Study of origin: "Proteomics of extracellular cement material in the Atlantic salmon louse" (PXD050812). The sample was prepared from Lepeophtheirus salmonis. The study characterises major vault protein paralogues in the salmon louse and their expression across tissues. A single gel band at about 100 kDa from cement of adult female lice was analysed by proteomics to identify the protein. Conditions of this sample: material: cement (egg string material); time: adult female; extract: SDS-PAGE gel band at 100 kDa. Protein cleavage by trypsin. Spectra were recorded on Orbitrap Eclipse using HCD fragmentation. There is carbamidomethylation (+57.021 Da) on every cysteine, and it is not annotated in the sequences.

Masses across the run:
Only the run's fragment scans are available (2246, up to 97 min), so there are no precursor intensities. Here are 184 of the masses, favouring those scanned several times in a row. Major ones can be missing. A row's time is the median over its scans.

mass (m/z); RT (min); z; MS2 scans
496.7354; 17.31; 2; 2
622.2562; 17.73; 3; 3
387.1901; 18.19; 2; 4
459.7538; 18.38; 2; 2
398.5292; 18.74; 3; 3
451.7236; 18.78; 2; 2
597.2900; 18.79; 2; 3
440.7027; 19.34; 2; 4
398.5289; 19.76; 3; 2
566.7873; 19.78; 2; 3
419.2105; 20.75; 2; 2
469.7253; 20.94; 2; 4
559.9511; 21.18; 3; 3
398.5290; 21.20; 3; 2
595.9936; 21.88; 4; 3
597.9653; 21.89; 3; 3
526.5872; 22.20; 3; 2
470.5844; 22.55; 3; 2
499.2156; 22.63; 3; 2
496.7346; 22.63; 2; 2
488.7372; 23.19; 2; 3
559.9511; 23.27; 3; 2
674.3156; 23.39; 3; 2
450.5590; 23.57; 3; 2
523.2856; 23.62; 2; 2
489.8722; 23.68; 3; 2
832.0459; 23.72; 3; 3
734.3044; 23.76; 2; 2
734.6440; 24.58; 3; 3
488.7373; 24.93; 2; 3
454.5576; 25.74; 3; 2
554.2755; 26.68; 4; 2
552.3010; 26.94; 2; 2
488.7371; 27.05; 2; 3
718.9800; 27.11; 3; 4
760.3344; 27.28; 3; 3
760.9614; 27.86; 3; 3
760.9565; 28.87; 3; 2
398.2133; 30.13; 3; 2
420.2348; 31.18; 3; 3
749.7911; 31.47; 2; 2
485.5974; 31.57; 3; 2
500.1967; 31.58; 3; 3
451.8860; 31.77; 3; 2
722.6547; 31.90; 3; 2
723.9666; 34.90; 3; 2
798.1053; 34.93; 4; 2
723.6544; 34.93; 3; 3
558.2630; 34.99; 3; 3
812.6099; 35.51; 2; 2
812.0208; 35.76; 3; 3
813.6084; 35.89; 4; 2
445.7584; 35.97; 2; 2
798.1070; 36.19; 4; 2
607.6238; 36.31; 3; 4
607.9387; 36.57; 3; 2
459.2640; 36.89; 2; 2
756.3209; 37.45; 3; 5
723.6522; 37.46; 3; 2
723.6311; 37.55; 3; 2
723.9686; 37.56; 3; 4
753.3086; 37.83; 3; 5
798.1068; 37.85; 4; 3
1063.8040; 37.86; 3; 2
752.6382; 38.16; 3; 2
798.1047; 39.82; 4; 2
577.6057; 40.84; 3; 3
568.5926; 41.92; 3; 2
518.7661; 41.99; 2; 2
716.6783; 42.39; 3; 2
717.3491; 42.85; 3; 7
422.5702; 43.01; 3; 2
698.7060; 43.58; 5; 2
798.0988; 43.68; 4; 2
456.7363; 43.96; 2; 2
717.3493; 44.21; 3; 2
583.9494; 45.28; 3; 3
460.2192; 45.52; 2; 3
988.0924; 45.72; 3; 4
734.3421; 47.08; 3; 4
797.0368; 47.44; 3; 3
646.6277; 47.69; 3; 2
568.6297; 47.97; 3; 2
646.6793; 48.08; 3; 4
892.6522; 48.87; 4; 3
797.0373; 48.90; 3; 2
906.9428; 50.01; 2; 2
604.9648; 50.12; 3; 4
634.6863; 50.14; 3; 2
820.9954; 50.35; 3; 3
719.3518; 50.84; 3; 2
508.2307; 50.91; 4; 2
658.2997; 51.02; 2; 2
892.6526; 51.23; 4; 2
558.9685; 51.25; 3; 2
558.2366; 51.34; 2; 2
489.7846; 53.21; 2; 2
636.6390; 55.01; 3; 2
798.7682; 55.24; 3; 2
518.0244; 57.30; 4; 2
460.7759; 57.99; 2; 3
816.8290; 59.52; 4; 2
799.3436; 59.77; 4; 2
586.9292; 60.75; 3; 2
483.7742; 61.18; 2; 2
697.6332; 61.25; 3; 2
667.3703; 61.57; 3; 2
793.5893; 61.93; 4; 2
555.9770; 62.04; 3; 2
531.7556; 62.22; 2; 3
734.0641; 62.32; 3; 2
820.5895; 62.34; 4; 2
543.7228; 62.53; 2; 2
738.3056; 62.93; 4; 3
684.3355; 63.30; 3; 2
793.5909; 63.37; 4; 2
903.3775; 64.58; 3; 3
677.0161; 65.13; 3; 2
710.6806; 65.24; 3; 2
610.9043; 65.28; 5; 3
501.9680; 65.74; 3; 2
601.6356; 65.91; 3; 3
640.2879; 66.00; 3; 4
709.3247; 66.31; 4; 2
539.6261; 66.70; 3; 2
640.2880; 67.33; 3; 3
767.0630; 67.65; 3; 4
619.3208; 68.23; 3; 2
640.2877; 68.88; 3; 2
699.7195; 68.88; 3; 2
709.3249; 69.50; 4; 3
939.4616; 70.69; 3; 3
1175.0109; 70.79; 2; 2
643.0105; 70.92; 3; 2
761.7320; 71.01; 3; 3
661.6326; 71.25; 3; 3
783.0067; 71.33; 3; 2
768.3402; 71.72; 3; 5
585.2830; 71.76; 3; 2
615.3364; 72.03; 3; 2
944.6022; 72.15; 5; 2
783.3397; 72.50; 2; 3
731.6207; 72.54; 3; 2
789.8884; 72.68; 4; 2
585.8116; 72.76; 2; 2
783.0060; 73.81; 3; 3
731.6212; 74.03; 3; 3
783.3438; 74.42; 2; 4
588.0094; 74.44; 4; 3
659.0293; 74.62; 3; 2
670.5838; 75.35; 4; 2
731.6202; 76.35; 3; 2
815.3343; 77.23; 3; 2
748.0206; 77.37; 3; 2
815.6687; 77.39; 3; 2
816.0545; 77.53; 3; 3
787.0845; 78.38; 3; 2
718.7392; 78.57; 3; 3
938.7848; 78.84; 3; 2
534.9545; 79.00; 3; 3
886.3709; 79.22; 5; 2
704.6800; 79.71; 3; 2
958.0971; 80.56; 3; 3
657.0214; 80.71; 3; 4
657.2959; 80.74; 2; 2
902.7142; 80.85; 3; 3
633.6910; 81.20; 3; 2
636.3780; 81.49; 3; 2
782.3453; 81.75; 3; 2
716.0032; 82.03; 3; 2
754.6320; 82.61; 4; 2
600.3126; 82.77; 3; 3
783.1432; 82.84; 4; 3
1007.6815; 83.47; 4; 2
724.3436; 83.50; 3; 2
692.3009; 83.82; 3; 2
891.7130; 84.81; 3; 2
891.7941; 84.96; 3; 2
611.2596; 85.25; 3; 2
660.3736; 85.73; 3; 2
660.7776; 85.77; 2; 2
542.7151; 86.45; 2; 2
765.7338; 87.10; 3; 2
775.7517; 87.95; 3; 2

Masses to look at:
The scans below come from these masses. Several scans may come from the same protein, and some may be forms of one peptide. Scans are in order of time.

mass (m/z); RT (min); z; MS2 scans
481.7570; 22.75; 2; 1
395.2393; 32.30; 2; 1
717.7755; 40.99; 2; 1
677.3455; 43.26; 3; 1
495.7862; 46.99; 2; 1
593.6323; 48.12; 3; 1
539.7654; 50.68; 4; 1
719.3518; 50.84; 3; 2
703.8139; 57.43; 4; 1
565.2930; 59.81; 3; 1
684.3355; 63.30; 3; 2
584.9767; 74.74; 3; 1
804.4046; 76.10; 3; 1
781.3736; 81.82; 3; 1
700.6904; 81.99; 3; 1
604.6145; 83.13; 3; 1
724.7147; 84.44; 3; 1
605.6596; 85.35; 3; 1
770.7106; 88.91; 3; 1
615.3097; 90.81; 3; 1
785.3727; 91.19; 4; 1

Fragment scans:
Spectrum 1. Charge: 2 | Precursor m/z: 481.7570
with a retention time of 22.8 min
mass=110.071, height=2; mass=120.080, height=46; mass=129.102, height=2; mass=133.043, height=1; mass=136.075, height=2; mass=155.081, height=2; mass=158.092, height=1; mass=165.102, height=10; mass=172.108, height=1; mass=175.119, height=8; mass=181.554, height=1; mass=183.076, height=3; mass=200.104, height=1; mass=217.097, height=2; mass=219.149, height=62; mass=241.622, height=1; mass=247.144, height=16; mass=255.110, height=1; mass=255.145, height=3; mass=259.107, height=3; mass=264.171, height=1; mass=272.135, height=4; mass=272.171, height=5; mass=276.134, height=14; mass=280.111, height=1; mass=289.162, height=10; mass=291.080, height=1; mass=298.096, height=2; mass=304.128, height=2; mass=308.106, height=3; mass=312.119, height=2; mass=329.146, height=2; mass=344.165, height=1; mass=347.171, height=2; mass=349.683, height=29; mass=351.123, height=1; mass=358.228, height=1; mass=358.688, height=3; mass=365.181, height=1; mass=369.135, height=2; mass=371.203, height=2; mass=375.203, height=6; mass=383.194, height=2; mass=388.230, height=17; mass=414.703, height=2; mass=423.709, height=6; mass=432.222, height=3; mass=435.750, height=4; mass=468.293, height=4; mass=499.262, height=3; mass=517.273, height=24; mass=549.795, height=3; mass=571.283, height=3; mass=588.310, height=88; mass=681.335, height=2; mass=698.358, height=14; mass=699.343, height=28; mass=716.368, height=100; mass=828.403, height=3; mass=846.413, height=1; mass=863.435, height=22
Putative peptide: VFQAEVNR
Probability correct: 0.99
Ions assigned:
120.080  immonium F
158.092  y1-NH3
172.108  internal QA-CO
175.119  y1
200.104  internal QA
219.149  a2
247.144  b2
272.135  y2-NH3
276.134  internal FQ
289.162  y2
329.146  internal QAE
347.171  internal FQA
349.683  y6-H2O++
358.688  y6++
371.203  y3-NH3
375.203  b3
388.230  y3
423.709  y7-NH3++
432.222  y7++
499.262  y4-H2O
517.273  y4
571.283  y5-NH3
588.310  y5
698.358  y6-H2O
699.343  y6-NH3
716.368  y6
846.413  y7-NH3
863.435  y7

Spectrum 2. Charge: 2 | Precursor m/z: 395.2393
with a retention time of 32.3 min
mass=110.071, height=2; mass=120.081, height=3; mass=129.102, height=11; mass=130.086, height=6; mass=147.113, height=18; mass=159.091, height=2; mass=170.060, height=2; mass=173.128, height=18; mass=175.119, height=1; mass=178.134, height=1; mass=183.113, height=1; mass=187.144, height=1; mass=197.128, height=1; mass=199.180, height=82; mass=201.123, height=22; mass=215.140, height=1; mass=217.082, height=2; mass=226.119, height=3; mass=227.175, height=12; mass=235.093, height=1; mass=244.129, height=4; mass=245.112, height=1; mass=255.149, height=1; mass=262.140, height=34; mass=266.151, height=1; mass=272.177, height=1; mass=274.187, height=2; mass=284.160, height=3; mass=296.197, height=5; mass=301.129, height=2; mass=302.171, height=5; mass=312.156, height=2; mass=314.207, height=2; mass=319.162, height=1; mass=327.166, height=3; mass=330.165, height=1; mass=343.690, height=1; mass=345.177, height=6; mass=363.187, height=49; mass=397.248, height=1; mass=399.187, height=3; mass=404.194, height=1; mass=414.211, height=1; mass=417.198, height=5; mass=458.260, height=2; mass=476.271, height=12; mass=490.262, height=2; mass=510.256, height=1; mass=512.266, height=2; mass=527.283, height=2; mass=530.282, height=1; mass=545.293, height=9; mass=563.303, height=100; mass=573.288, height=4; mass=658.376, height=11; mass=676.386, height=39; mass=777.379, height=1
Putative peptide: LLSLTDK
Probability correct: 0.98
Ions assigned:
129.102  y1-H2O
130.086  y1-NH3
147.113  y1
173.128  internal LS-CO
183.113  internal LS-H2O
187.144  internal LT-CO
197.128  internal LT-H2O
199.180  a2
201.123  internal LS
215.140  internal LT
217.082  internal TD
227.175  b2
244.129  y2-H2O
245.112  y2-NH3
262.140  y2
284.160  internal SLT-H2O
296.197  b3-H2O
302.171  internal SLT
312.156  internal LTD-H2O
314.207  b3
330.165  internal LTD
345.177  y3-H2O
363.187  y3
417.198  internal SLTD
458.260  y4-H2O
476.271  y4
545.293  y5-H2O
563.303  y5
658.376  y6-H2O
676.386  y6

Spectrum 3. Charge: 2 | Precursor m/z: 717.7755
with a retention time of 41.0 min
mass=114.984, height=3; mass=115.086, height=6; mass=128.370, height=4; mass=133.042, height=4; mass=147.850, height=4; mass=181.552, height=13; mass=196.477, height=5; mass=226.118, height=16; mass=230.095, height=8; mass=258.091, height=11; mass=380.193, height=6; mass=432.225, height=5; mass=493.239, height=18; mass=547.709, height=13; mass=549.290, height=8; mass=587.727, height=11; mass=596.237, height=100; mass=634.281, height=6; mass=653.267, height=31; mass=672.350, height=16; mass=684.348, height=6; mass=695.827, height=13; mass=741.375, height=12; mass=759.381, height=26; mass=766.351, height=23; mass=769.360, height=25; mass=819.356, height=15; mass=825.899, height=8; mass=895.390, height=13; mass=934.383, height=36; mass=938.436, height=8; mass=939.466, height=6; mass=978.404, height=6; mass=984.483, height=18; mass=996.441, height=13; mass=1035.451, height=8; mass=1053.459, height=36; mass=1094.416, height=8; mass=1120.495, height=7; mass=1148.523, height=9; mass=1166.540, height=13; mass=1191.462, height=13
Putative peptide: not identified
Seems to contain ions of: IRECISPQLGTELCSGSSR/3 at m/z 717.35, with y5 493.239, y6 653.267, b5 672.350, b6 759.381, y7 766.351, y8 895.390, y9 996.441, y10 1053.459, y11 1166.540

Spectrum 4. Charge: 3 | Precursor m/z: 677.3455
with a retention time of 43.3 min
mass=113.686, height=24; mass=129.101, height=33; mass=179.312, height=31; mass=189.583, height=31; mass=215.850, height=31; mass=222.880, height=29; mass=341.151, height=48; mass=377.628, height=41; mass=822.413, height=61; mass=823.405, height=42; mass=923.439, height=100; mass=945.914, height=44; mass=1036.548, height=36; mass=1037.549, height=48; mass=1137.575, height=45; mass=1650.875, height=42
Putative peptide: ADKDNHVLTITDTGIGMTK
Probability correct: 0.90
Ions assigned:
129.101  y1-H2O
341.151  b6++
822.413  y8
923.439  y9
1036.548  y10
1137.575  y11

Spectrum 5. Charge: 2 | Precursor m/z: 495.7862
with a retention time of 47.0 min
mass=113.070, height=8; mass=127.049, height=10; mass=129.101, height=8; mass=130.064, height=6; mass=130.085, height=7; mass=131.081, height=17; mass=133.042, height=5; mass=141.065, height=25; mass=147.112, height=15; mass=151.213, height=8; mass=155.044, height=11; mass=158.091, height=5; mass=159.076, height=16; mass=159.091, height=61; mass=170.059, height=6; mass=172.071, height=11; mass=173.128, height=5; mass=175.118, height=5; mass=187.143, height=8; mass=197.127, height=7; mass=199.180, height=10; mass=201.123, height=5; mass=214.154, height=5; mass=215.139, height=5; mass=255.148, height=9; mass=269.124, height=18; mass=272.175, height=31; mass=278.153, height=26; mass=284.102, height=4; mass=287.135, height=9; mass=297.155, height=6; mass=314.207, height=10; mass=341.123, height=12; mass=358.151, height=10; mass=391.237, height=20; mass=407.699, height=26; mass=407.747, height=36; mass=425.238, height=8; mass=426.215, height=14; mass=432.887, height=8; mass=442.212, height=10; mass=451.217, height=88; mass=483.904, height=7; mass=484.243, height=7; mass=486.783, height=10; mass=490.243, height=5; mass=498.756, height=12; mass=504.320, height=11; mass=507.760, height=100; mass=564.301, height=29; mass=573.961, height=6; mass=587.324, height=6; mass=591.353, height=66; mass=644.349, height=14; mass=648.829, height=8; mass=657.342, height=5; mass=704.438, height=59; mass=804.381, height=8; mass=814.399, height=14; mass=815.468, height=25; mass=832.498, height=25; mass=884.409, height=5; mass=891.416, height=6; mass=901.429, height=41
Putative peptide: GTQISLLMK
Probability correct: 0.99
Ions assigned:
129.101  y1-H2O
130.085  y1-NH3
131.081  a2
141.065  b2-H2O
147.112  y1
159.076  b2
269.124  b3-H2O
278.153  y2
287.135  b3
314.207  internal ISL
391.237  y3
407.747  y7-H2O++
486.783  precursor-H2O++
504.320  y4
591.353  y5
704.438  y6
815.468  y7-NH3
832.498  y7

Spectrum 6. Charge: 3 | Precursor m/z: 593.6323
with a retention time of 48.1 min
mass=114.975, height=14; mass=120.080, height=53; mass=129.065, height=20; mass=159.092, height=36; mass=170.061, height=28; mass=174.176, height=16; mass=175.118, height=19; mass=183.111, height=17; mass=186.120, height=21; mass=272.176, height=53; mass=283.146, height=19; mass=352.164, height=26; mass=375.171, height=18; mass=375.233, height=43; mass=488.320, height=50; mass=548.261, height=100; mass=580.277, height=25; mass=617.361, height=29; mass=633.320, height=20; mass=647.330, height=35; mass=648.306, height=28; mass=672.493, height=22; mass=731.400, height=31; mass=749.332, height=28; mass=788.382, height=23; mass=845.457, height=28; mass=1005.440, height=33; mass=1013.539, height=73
Putative peptide: WIDVHDPANNEIVTR
Probability correct: 0.99
Ions assigned:
159.092  immonium W
175.118  y1
272.176  a2
352.164  internal DVH
375.233  y3
488.320  y4
617.361  y5
633.320  y11++
731.400  y6
788.382  y14-NH3++
845.457  y7
1013.539  y9

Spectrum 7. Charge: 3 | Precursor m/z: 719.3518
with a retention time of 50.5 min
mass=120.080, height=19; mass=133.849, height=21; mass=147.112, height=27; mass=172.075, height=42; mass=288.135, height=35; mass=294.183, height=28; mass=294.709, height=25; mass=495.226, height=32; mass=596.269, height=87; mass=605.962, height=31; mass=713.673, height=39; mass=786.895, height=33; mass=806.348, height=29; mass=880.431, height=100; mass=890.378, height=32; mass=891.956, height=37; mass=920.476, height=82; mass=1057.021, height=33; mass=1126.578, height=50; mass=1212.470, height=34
Putative peptide: DSNGPLAHTHFVAEGEVTFK
Probability correct: 0.90
Ions assigned:
120.080  immonium F
147.112  y1
294.183  y2
713.673  precursor-NH3+++
786.895  y14++
880.431  y8
891.956  y16++
920.476  y17++
1126.578  y10

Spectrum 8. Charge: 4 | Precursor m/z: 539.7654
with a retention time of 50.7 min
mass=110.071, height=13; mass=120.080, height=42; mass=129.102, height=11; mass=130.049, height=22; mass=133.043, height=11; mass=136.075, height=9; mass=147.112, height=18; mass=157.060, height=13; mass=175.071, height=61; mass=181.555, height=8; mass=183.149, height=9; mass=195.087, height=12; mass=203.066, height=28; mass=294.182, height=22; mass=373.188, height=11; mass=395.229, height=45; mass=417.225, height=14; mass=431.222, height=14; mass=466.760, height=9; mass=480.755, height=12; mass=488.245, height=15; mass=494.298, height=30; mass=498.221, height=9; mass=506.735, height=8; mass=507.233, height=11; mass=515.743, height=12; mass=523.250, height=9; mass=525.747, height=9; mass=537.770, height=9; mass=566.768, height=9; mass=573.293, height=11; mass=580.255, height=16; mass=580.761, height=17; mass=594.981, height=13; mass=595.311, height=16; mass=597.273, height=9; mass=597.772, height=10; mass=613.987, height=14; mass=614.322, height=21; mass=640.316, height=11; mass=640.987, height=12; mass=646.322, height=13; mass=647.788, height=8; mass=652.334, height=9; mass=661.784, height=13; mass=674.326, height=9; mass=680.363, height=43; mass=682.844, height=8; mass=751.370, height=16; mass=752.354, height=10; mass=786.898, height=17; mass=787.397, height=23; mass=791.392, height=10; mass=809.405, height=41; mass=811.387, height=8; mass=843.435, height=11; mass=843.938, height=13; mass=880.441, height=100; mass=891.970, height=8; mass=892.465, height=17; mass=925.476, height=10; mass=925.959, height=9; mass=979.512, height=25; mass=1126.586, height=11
The same neutral mass as scan 7, in a different charge state and at about the same time. Shared peaks include that scan's y1, y2, y8, y10, y14++ and y16++.
Putative peptide: DSNGPLAHTHFVAEGEVTFK
Probability correct: 0.99
Ions assigned:
110.071  immonium H
120.080  immonium F
129.102  y1-H2O
147.112  y1
175.071  a2
203.066  b2
294.182  y2
395.229  y3
494.298  y4
506.735  b10-H2O++
507.233  b10-NH3++
515.743  b10++
580.761  b11-NH3++
594.981  y16+++
595.311  y16+++ 13C
613.987  y17+++
614.322  y17+++ 13C
674.326  b13++
680.363  y6
682.844  y12++
751.370  y13++
786.898  y14++
787.397  y14++ 13C
791.392  y7-H2O
809.405  y7
843.435  y15++
843.938  y15++ 13C
880.441  y8
891.970  y16++
892.465  y16++ 13C
979.512  y9
1126.586  y10

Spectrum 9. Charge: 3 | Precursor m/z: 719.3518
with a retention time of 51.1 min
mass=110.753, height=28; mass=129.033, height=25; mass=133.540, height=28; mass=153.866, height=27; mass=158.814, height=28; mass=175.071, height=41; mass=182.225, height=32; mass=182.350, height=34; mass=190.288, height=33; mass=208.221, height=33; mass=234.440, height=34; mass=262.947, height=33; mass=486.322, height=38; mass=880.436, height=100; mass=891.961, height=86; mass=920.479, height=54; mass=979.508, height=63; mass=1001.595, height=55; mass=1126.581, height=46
Same precursor as scan 7. Shared peaks include that scan's y8, y10, y16++ and y17++.
Putative peptide: DSNGPLAHTHFVAEGEVTFK
Probability correct: 0.90
Ions assigned:
175.071  a2
880.436  y8
891.961  y16++
920.479  y17++
979.508  y9
1126.581  y10

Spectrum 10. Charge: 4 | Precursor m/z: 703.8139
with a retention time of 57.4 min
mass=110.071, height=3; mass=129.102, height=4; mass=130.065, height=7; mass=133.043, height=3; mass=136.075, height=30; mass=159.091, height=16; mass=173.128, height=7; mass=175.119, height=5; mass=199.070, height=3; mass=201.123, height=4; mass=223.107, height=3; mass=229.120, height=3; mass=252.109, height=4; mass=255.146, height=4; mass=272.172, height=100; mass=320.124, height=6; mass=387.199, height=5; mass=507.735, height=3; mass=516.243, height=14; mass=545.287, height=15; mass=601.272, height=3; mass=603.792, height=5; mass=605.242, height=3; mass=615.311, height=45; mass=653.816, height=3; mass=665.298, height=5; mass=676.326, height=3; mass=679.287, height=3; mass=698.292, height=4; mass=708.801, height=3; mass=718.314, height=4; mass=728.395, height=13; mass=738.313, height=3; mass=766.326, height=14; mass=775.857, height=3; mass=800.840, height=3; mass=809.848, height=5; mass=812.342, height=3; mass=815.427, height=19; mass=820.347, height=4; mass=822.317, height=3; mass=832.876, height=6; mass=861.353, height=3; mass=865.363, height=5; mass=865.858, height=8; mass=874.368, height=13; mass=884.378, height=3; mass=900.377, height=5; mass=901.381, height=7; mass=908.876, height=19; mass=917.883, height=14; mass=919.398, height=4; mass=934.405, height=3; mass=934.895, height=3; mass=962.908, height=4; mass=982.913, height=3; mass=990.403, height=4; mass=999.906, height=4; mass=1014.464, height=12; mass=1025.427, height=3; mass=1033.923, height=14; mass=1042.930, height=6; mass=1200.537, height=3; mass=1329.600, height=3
Putative peptide: HNDDKQYIWESDSESYSIVEDPR
Probability correct: 0.99
Ions assigned:
110.071  immonium H
136.075  immonium Y
159.091  immonium W
173.128  internal SI-CO
175.119  y1
201.123  internal SI
229.120  internal VE
252.109  b2
255.146  y2-NH3
272.172  y2
387.199  y3
507.735  b8++
516.243  y4
615.311  y5
665.298  b10++
728.395  y6
738.313  b6
766.326  b12++
800.840  b13-H2O++
809.848  b13++
815.427  y7
865.363  b14-H2O++
865.858  b14-NH3++
874.368  b14++
901.381  b7
908.876  b15-H2O++
917.883  b15++
990.403  b16-H2O++
1014.464  b8
1033.923  b17-H2O++
1042.930  b17++
1200.537  b9

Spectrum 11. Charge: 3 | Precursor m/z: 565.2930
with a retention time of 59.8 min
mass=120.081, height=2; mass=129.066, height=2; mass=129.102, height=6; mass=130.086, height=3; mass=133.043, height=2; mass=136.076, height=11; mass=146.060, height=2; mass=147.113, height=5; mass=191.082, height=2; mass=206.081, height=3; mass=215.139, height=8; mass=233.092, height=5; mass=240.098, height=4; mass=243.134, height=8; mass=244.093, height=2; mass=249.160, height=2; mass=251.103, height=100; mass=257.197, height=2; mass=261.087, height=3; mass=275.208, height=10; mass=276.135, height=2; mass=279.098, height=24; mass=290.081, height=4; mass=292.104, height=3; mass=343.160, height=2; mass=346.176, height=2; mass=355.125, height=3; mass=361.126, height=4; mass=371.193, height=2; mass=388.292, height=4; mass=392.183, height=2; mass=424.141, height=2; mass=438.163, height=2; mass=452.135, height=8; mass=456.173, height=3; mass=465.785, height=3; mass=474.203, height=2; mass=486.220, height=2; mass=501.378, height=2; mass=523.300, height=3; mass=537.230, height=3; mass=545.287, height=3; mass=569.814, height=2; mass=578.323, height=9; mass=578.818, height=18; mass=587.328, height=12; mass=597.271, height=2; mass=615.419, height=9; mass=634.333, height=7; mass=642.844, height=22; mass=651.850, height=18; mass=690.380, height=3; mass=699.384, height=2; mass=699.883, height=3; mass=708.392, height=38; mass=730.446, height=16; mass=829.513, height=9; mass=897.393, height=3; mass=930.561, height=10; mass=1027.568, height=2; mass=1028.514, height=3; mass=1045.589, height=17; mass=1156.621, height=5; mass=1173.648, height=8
Putative peptide: DYLEQDTVDNLIKK
Probability correct: 0.99
Ions assigned:
129.102  y1-H2O
130.086  y1-NH3
136.076  immonium Y
147.113  y1
215.139  internal LE-CO
243.134  internal LE
244.093  internal QD
251.103  a2
257.197  y2-H2O
261.087  b2-H2O
275.208  y2
279.098  b2
343.160  internal DNL
371.193  internal LEQ
388.292  y3
392.183  b3
465.785  y8++
486.220  internal LEQD
501.378  y4
523.300  y9++
578.323  y10-H2O++
578.818  y10-NH3++
587.328  y10++
615.419  y5
642.844  y11-H2O++
651.850  y11++
699.384  y12-H2O++
699.883  y12-NH3++
708.392  y12++
730.446  y6
829.513  y7
930.561  y8
1045.589  y9
1156.621  y10-NH3
1173.648  y10

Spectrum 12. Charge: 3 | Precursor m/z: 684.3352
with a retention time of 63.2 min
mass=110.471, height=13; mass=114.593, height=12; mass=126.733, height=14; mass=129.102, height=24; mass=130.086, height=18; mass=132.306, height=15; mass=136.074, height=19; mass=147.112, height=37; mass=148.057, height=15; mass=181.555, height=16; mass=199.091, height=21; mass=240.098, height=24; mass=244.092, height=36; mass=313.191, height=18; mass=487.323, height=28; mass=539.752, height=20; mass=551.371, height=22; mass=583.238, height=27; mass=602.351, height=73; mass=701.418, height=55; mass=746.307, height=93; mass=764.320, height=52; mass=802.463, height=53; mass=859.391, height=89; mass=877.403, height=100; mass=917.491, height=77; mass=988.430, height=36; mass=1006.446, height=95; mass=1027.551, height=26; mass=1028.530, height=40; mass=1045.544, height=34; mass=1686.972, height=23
Putative peptide: EEARDYLEQDTVDNLIK
Probability correct: 0.99
Ions assigned:
129.102  y1-H2O
130.086  y1-NH3
136.074  immonium Y
147.112  y1
244.092  internal QD
487.323  y4
602.351  y5
701.418  y6
746.307  b6-H2O
764.320  b6
802.463  y7
859.391  b7-H2O
877.403  b7
917.491  y8
988.430  b8-H2O
1006.446  b8
1028.530  y9-NH3
1045.544  y9

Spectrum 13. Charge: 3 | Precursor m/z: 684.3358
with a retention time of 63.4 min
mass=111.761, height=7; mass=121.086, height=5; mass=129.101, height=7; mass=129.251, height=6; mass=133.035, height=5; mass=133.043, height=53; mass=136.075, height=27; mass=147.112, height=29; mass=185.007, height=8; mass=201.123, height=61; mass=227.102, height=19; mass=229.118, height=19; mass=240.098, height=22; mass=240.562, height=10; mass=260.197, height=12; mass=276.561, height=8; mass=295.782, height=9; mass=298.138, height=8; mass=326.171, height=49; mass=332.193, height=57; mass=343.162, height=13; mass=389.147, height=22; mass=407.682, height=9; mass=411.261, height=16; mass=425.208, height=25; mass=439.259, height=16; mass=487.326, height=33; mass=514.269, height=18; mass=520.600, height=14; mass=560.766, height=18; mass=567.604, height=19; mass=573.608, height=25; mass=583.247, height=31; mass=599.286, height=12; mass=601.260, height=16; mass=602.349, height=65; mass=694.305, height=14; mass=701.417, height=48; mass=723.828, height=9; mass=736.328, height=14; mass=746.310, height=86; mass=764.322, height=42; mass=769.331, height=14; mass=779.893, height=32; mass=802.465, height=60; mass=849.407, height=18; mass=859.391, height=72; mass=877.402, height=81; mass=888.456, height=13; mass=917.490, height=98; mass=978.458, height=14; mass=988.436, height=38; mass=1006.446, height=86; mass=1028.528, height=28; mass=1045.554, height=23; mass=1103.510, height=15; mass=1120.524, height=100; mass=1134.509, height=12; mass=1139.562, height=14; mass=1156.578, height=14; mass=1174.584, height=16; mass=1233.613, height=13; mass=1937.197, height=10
The same precursor as scan 12 and at about the same time. Recurring here: that scan's b8, y1, y4, y5, y6, y7, y8 and y9.
Putative peptide: EEARDYLEQDTVDNLIK
Probability correct: 0.99
Ions assigned:
129.101  y1-H2O
136.075  immonium Y
147.112  y1
201.123  internal TV
260.197  y2
343.162  internal DNL
487.326  y4
514.269  y9-H2O++
583.247  b5-H2O
601.260  b5
602.349  y5
701.417  y6
736.328  a6
746.310  b6-H2O
764.322  b6
802.465  y7
849.407  a7
859.391  b7-H2O
877.402  b7
888.456  y15-NH3++
917.490  y8
988.436  b8-H2O
1006.446  b8
1028.528  y9-NH3
1045.554  y9
1134.509  b9
1156.578  y10-H2O
1174.584  y10

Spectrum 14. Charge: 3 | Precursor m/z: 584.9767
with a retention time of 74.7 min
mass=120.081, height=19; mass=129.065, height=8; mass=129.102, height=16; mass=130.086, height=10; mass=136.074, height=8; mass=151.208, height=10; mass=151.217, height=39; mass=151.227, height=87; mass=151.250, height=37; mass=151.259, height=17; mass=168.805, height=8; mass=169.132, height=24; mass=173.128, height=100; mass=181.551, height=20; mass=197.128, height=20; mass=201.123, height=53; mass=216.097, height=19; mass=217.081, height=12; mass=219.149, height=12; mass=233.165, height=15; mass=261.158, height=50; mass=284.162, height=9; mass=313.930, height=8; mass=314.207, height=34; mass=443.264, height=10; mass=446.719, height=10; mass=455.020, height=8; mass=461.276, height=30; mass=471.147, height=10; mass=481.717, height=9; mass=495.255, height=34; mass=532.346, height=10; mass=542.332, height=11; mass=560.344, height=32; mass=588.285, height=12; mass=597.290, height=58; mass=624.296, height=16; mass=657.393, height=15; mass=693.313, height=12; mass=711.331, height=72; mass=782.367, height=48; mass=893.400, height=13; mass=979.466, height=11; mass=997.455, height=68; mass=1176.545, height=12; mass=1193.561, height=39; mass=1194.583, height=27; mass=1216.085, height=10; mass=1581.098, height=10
Putative peptide: SLLFVPVSQASESFNK
Probability correct: 0.99
Ions assigned:
120.081  immonium F
129.102  y1-H2O
130.086  y1-NH3
169.132  internal VP-CO
173.128  a2
197.128  internal VP
201.123  b2
216.097  internal SQ
217.081  internal SE
261.158  y2
284.162  internal PVS
314.207  b3
443.264  b4-H2O
461.276  b4
495.255  y4
532.346  a5
542.332  b5-H2O
560.344  b5
588.285  y11-H2O++
597.290  y11++
624.296  y5
657.393  b6
693.313  y6-H2O
711.331  y6
782.367  y7
893.400  y8-NH3
997.455  y9
1176.545  y11-NH3

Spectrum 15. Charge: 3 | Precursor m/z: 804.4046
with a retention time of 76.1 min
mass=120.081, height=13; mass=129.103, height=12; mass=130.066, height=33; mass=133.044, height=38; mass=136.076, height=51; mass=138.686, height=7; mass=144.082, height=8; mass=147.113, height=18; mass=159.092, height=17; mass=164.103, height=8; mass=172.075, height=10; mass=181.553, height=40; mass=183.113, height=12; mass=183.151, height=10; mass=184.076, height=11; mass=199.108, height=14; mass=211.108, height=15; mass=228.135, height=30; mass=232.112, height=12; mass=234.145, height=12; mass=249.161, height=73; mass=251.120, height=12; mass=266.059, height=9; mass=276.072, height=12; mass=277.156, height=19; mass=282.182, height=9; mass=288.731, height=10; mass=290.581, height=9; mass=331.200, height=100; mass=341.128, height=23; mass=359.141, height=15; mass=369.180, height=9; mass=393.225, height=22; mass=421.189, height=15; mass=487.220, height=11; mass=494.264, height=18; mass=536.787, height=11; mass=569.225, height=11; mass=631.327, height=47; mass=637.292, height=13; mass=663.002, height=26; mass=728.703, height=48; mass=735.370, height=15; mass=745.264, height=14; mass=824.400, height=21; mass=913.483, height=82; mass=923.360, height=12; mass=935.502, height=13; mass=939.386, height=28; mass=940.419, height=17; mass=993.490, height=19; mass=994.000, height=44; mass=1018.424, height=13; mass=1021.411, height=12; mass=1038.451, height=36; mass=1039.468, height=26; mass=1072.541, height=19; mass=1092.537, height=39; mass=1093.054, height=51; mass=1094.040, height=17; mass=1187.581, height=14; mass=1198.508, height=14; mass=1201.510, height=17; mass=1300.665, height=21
Putative peptide: INPTCPTDLVIDHSIQVDFAR
Probability correct: 0.90
Ions assigned:
120.081  immonium F
133.044  immonium C(cam)
211.108  b2-NH3
228.135  b2
341.128  internal PTC-H2O
359.141  internal PTC
393.225  y3
536.787  y9++
735.370  y6
913.483  y16++
935.502  y8
993.490  y17++
994.000  y17++ 13C
1072.541  y9
1092.537  y19++
1187.581  y10
1300.665  y11

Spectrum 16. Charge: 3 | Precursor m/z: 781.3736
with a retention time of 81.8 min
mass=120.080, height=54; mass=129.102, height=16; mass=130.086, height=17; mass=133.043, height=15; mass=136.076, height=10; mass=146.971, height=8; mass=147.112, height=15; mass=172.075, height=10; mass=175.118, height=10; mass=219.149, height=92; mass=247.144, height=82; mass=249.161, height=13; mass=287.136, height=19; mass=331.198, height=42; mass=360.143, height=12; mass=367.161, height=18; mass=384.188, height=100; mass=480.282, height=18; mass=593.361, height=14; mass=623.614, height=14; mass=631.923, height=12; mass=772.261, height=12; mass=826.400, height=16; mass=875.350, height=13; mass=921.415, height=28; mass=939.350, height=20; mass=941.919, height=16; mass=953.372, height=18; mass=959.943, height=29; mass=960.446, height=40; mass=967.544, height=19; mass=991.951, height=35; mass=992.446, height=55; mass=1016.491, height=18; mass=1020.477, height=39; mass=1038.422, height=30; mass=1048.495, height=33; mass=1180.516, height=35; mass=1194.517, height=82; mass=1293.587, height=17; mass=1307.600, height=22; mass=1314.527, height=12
Putative peptide: VFITDDFKDM(+15.99)M(+15.99)PNYLSFVK
Probability correct: 0.90
Ions assigned:
120.080  immonium F
129.102  y1-H2O
130.086  y1-NH3
136.076  immonium Y
147.112  y1
219.149  a2
247.144  b2
480.282  y4
593.361  y5
826.400  y13++
959.943  y16-CH4SO++
960.446  y16-CH4SO++ 13C
967.544  y8
991.951  y16++
992.446  y16++ 13C
1016.491  y17-CH4SO++
1048.495  y17++

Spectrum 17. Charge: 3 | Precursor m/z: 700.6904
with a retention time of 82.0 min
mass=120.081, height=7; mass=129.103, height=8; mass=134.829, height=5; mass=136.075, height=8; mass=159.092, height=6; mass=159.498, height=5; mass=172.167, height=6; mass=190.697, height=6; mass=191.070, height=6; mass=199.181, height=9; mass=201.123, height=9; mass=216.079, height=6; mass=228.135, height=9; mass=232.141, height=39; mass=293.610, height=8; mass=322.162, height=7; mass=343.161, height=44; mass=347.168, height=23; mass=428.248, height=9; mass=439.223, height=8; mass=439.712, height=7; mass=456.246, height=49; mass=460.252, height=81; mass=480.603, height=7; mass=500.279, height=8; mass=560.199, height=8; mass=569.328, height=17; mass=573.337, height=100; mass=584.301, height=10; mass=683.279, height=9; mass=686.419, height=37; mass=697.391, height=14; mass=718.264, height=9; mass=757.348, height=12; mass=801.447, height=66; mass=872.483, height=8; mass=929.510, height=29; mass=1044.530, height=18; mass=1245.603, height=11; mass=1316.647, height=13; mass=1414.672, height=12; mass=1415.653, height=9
Putative peptide: INDLIQSASNDGADIILDGR
Probability correct: 0.99
Ions assigned:
228.135  b2
232.141  y2
343.161  b3
347.168  y3
428.248  a4
439.223  b4-NH3
456.246  b4
460.252  y4
569.328  b5
573.337  y5
686.419  y6
697.391  b6
801.447  y7
872.483  y8
929.510  y9
1044.530  y10
1245.603  y12
1316.647  y13

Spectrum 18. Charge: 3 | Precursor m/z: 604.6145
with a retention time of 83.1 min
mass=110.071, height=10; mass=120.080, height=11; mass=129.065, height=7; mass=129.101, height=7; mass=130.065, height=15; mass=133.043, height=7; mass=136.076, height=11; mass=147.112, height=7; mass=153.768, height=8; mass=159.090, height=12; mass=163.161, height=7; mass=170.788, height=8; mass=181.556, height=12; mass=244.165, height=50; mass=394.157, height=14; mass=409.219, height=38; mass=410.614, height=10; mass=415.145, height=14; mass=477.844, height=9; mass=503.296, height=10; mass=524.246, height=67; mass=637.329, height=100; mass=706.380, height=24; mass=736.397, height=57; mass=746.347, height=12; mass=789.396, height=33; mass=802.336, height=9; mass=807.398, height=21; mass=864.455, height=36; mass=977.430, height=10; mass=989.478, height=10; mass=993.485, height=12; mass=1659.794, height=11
Putative peptide: ESTDVDTAEQVIDSFR
Probability correct: 0.90
Ions assigned:
120.080  immonium F
409.219  y3
415.145  b4-H2O
524.246  y4
637.329  y5
736.397  y6
864.455  y7

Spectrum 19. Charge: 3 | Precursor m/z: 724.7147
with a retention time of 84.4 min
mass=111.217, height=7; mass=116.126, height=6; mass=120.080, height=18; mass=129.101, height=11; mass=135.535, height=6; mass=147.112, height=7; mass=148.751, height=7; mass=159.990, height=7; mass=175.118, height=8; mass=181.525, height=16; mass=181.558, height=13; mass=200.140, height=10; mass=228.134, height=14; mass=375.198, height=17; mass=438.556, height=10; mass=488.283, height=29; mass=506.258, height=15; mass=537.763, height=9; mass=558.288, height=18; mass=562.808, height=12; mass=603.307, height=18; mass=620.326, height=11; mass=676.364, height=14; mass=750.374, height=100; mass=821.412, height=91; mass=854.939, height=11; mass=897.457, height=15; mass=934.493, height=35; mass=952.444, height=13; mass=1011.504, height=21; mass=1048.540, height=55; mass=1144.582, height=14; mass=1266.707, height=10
Putative peptide: LSKDNPLENLNLAFDIAER
Probability correct: 0.99
Ions assigned:
120.080  immonium F
175.118  y1
200.140  internal NL-CO
228.134  internal NL
375.198  y3
488.283  y4
506.258  b9++
558.288  b5
562.808  b10++
603.307  y5
676.364  b12++
750.374  y6
821.412  y7
897.457  b8
934.493  y8
1011.504  b9
1048.540  y9
1144.582  y10-NH3

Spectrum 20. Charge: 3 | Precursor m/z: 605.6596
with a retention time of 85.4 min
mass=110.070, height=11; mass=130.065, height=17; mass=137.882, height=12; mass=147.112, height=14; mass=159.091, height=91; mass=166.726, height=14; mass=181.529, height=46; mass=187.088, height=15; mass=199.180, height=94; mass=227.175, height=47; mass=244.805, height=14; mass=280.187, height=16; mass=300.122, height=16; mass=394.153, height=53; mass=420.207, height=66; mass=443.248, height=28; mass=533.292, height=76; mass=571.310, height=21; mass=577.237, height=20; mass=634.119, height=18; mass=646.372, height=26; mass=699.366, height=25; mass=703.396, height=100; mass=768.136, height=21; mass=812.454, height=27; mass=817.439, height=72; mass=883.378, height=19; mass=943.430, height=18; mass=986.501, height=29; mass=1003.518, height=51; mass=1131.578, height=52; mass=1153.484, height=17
Putative peptide: LITDIQGAWNGLLGSEK
Probability correct: 0.99
Ions assigned:
147.112  y1
159.091  immonium W
199.180  a2
227.175  b2
420.207  y4
443.248  b4
533.292  y5
646.372  y6
703.396  y7
812.454  b8
817.439  y8
1003.518  y9
1131.578  y11

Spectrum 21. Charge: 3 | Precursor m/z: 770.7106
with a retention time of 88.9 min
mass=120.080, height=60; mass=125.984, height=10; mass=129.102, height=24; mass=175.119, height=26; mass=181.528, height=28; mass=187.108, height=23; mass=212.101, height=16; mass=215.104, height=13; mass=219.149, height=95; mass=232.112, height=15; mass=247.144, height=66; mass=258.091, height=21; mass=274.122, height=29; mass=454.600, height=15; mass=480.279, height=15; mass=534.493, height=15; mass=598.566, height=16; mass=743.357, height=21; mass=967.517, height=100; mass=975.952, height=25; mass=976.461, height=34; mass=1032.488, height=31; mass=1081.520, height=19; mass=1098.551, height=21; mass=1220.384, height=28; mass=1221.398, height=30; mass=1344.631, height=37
Against scan 16, this peptide measures about 31.99 Da lighter. The peaks in common include scan 16's b2 and y4. Moved by the same mass, divided by the ion's charge: that scan's y16++ to 975.952, y17++ to 1032.488.
Putative peptide: VFITDDFKDMMPNYLSFVK
Probability correct: 0.90
Ions assigned:
120.080  immonium F
129.102  y1-H2O
212.101  internal PN
219.149  a2
247.144  b2
480.279  y4
967.517  y8
975.952  y16++
976.461  y16++ 13C
1032.488  y17++
1081.520  b9
1098.551  y9
1344.631  y11

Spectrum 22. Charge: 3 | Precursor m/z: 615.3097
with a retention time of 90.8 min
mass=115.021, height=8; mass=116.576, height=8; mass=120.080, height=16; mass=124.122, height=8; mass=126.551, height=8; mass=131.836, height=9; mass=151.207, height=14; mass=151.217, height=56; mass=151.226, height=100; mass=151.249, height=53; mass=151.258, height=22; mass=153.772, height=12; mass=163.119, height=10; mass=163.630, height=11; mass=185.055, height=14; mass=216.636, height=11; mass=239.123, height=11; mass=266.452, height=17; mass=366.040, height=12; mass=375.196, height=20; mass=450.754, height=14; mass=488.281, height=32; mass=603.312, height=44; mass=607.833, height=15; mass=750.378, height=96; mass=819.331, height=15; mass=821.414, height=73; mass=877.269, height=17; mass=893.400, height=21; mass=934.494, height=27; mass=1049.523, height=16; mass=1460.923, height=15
Compared with scan 19, the neutral mass is about 328.21 Da lighter. Shared peaks include that scan's y3, y4, y5, y6, y7 and y8.
Putative peptide: DNPLENLNLAFDIAER
Probability correct: 0.90
Ions assigned:
120.080  immonium F
375.196  y3
488.281  y4
603.312  y5
750.378  y6
821.414  y7
893.400  b8-NH3
934.494  y8

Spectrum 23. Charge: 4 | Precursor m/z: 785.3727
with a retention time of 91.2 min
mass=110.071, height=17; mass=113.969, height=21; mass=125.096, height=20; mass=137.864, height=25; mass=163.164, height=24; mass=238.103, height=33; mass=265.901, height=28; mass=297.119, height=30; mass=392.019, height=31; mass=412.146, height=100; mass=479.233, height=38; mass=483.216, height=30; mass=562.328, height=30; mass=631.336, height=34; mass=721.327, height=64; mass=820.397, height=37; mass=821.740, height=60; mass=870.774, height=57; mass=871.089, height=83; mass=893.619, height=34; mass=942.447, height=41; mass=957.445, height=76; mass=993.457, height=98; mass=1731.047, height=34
Putative peptide: EGQDVFGVAHIFASFNDTFVHVTDLCGR
Probability correct: 0.60
Ions assigned:
110.071  immonium H
297.119  b3-H2O
412.146  b4-H2O
479.233  y8++
721.327  y6
820.397  y7
821.740  y22+++
957.445  y8
993.457  y17++

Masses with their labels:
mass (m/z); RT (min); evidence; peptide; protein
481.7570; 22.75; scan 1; VFQAEVNR; Heat shock protein 83 (A0A0K2TUR0)
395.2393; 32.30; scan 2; LLSLTDK; Heat shock protein 83 (A0A0K2TUR0)
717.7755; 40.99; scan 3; unassigned; -
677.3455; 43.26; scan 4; ADKDNHVLTITDTGIGMTK; Heat shock protein 83 (A0A0K2TUR0)
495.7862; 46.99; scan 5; GTQISLLMK; Heat shock protein 83 (A0A0K2TUR0)
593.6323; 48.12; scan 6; WIDVHDPANNEIVTR; MMSA
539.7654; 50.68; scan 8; DSNGPLAHTHFVAEGEVTFK; Heat shock protein 83 (A0A0K2TUR0)
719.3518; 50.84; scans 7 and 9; DSNGPLAHTHFVAEGEVTFK; Heat shock protein 83 (A0A0K2TUR0)
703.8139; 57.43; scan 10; HNDDKQYIWESDSESYSIVEDPR; Heat shock protein 83 (A0A0K2TUR0)
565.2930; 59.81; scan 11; DYLEQDTVDNLIKK; Heat shock protein 83 (A0A0K2TUR0)
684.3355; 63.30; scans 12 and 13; EEARDYLEQDTVDNLIK; Heat shock protein 83 (A0A0K2TUR0)
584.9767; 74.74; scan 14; SLLFVPVSQASESFNK; Heat shock protein 83 (A0A0K2TUR0)
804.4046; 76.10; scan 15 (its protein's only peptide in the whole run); INPTCPTDLVIDHSIQVDFAR; Cytoplasmic aconitate hydratase (A0A0C5DIC3) (rests on one peptide)
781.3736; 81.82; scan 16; VFITDDFKDM(+15.99)M(+15.99)PNYLSFVK; Heat shock protein 83 (A0A0K2TUR0)
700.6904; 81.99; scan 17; INDLIQSASNDGADIILDGR; MMSA
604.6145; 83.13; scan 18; ESTDVDTAEQVIDSFR; F-actin cross-linking protein (A0A0K2TVE1)
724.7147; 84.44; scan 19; LSKDNPLENLNLAFDIAER; F-actin cross-linking protein (A0A0K2TVE1)
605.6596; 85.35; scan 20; LITDIQGAWNGLLGSEK; F-actin cross-linking protein (A0A0K2TVE1)
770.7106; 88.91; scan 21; VFITDDFKDMMPNYLSFVK; Heat shock protein 83 (A0A0K2TUR0)
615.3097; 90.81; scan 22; DNPLENLNLAFDIAER; F-actin cross-linking protein (A0A0K2TVE1)
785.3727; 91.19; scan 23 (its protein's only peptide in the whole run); EGQDVFGVAHIFASFNDTFVHVTDLCGR (uncertain); ubiquitinyl hydrolase 1 (A0A7R8HDT7), if the peptide is right (rests on one peptide)

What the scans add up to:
- Scans 1, 2, 4, 5, 7, 8, 9, 10, 11, 12, 13, 14, 16 and 21: 10 peptides of Heat shock protein 83 (Dvir\GJ10398, A0A0K2TUR0). These scans cover residues 87-94, 127-133, 148-166, 224-246, 253-279, 384-419 and 434-452 of its 801 residues.
- Scans 6 and 17: 2 peptides of Probable methylmalonate-semialdehyde/malonate-semialdehyde dehydrogenase [acylating], mitochondrial (MMSA, D3PHJ8). These scans cover residues 49-63 and 360-379 of its 528 residues.
- Scans 18, 19, 20 and 22: 4 peptides of F-actin cross-linking protein (A0A0K2TVE1). These scans cover residues 205-223, 369-385 and 828-843 of its 901 residues.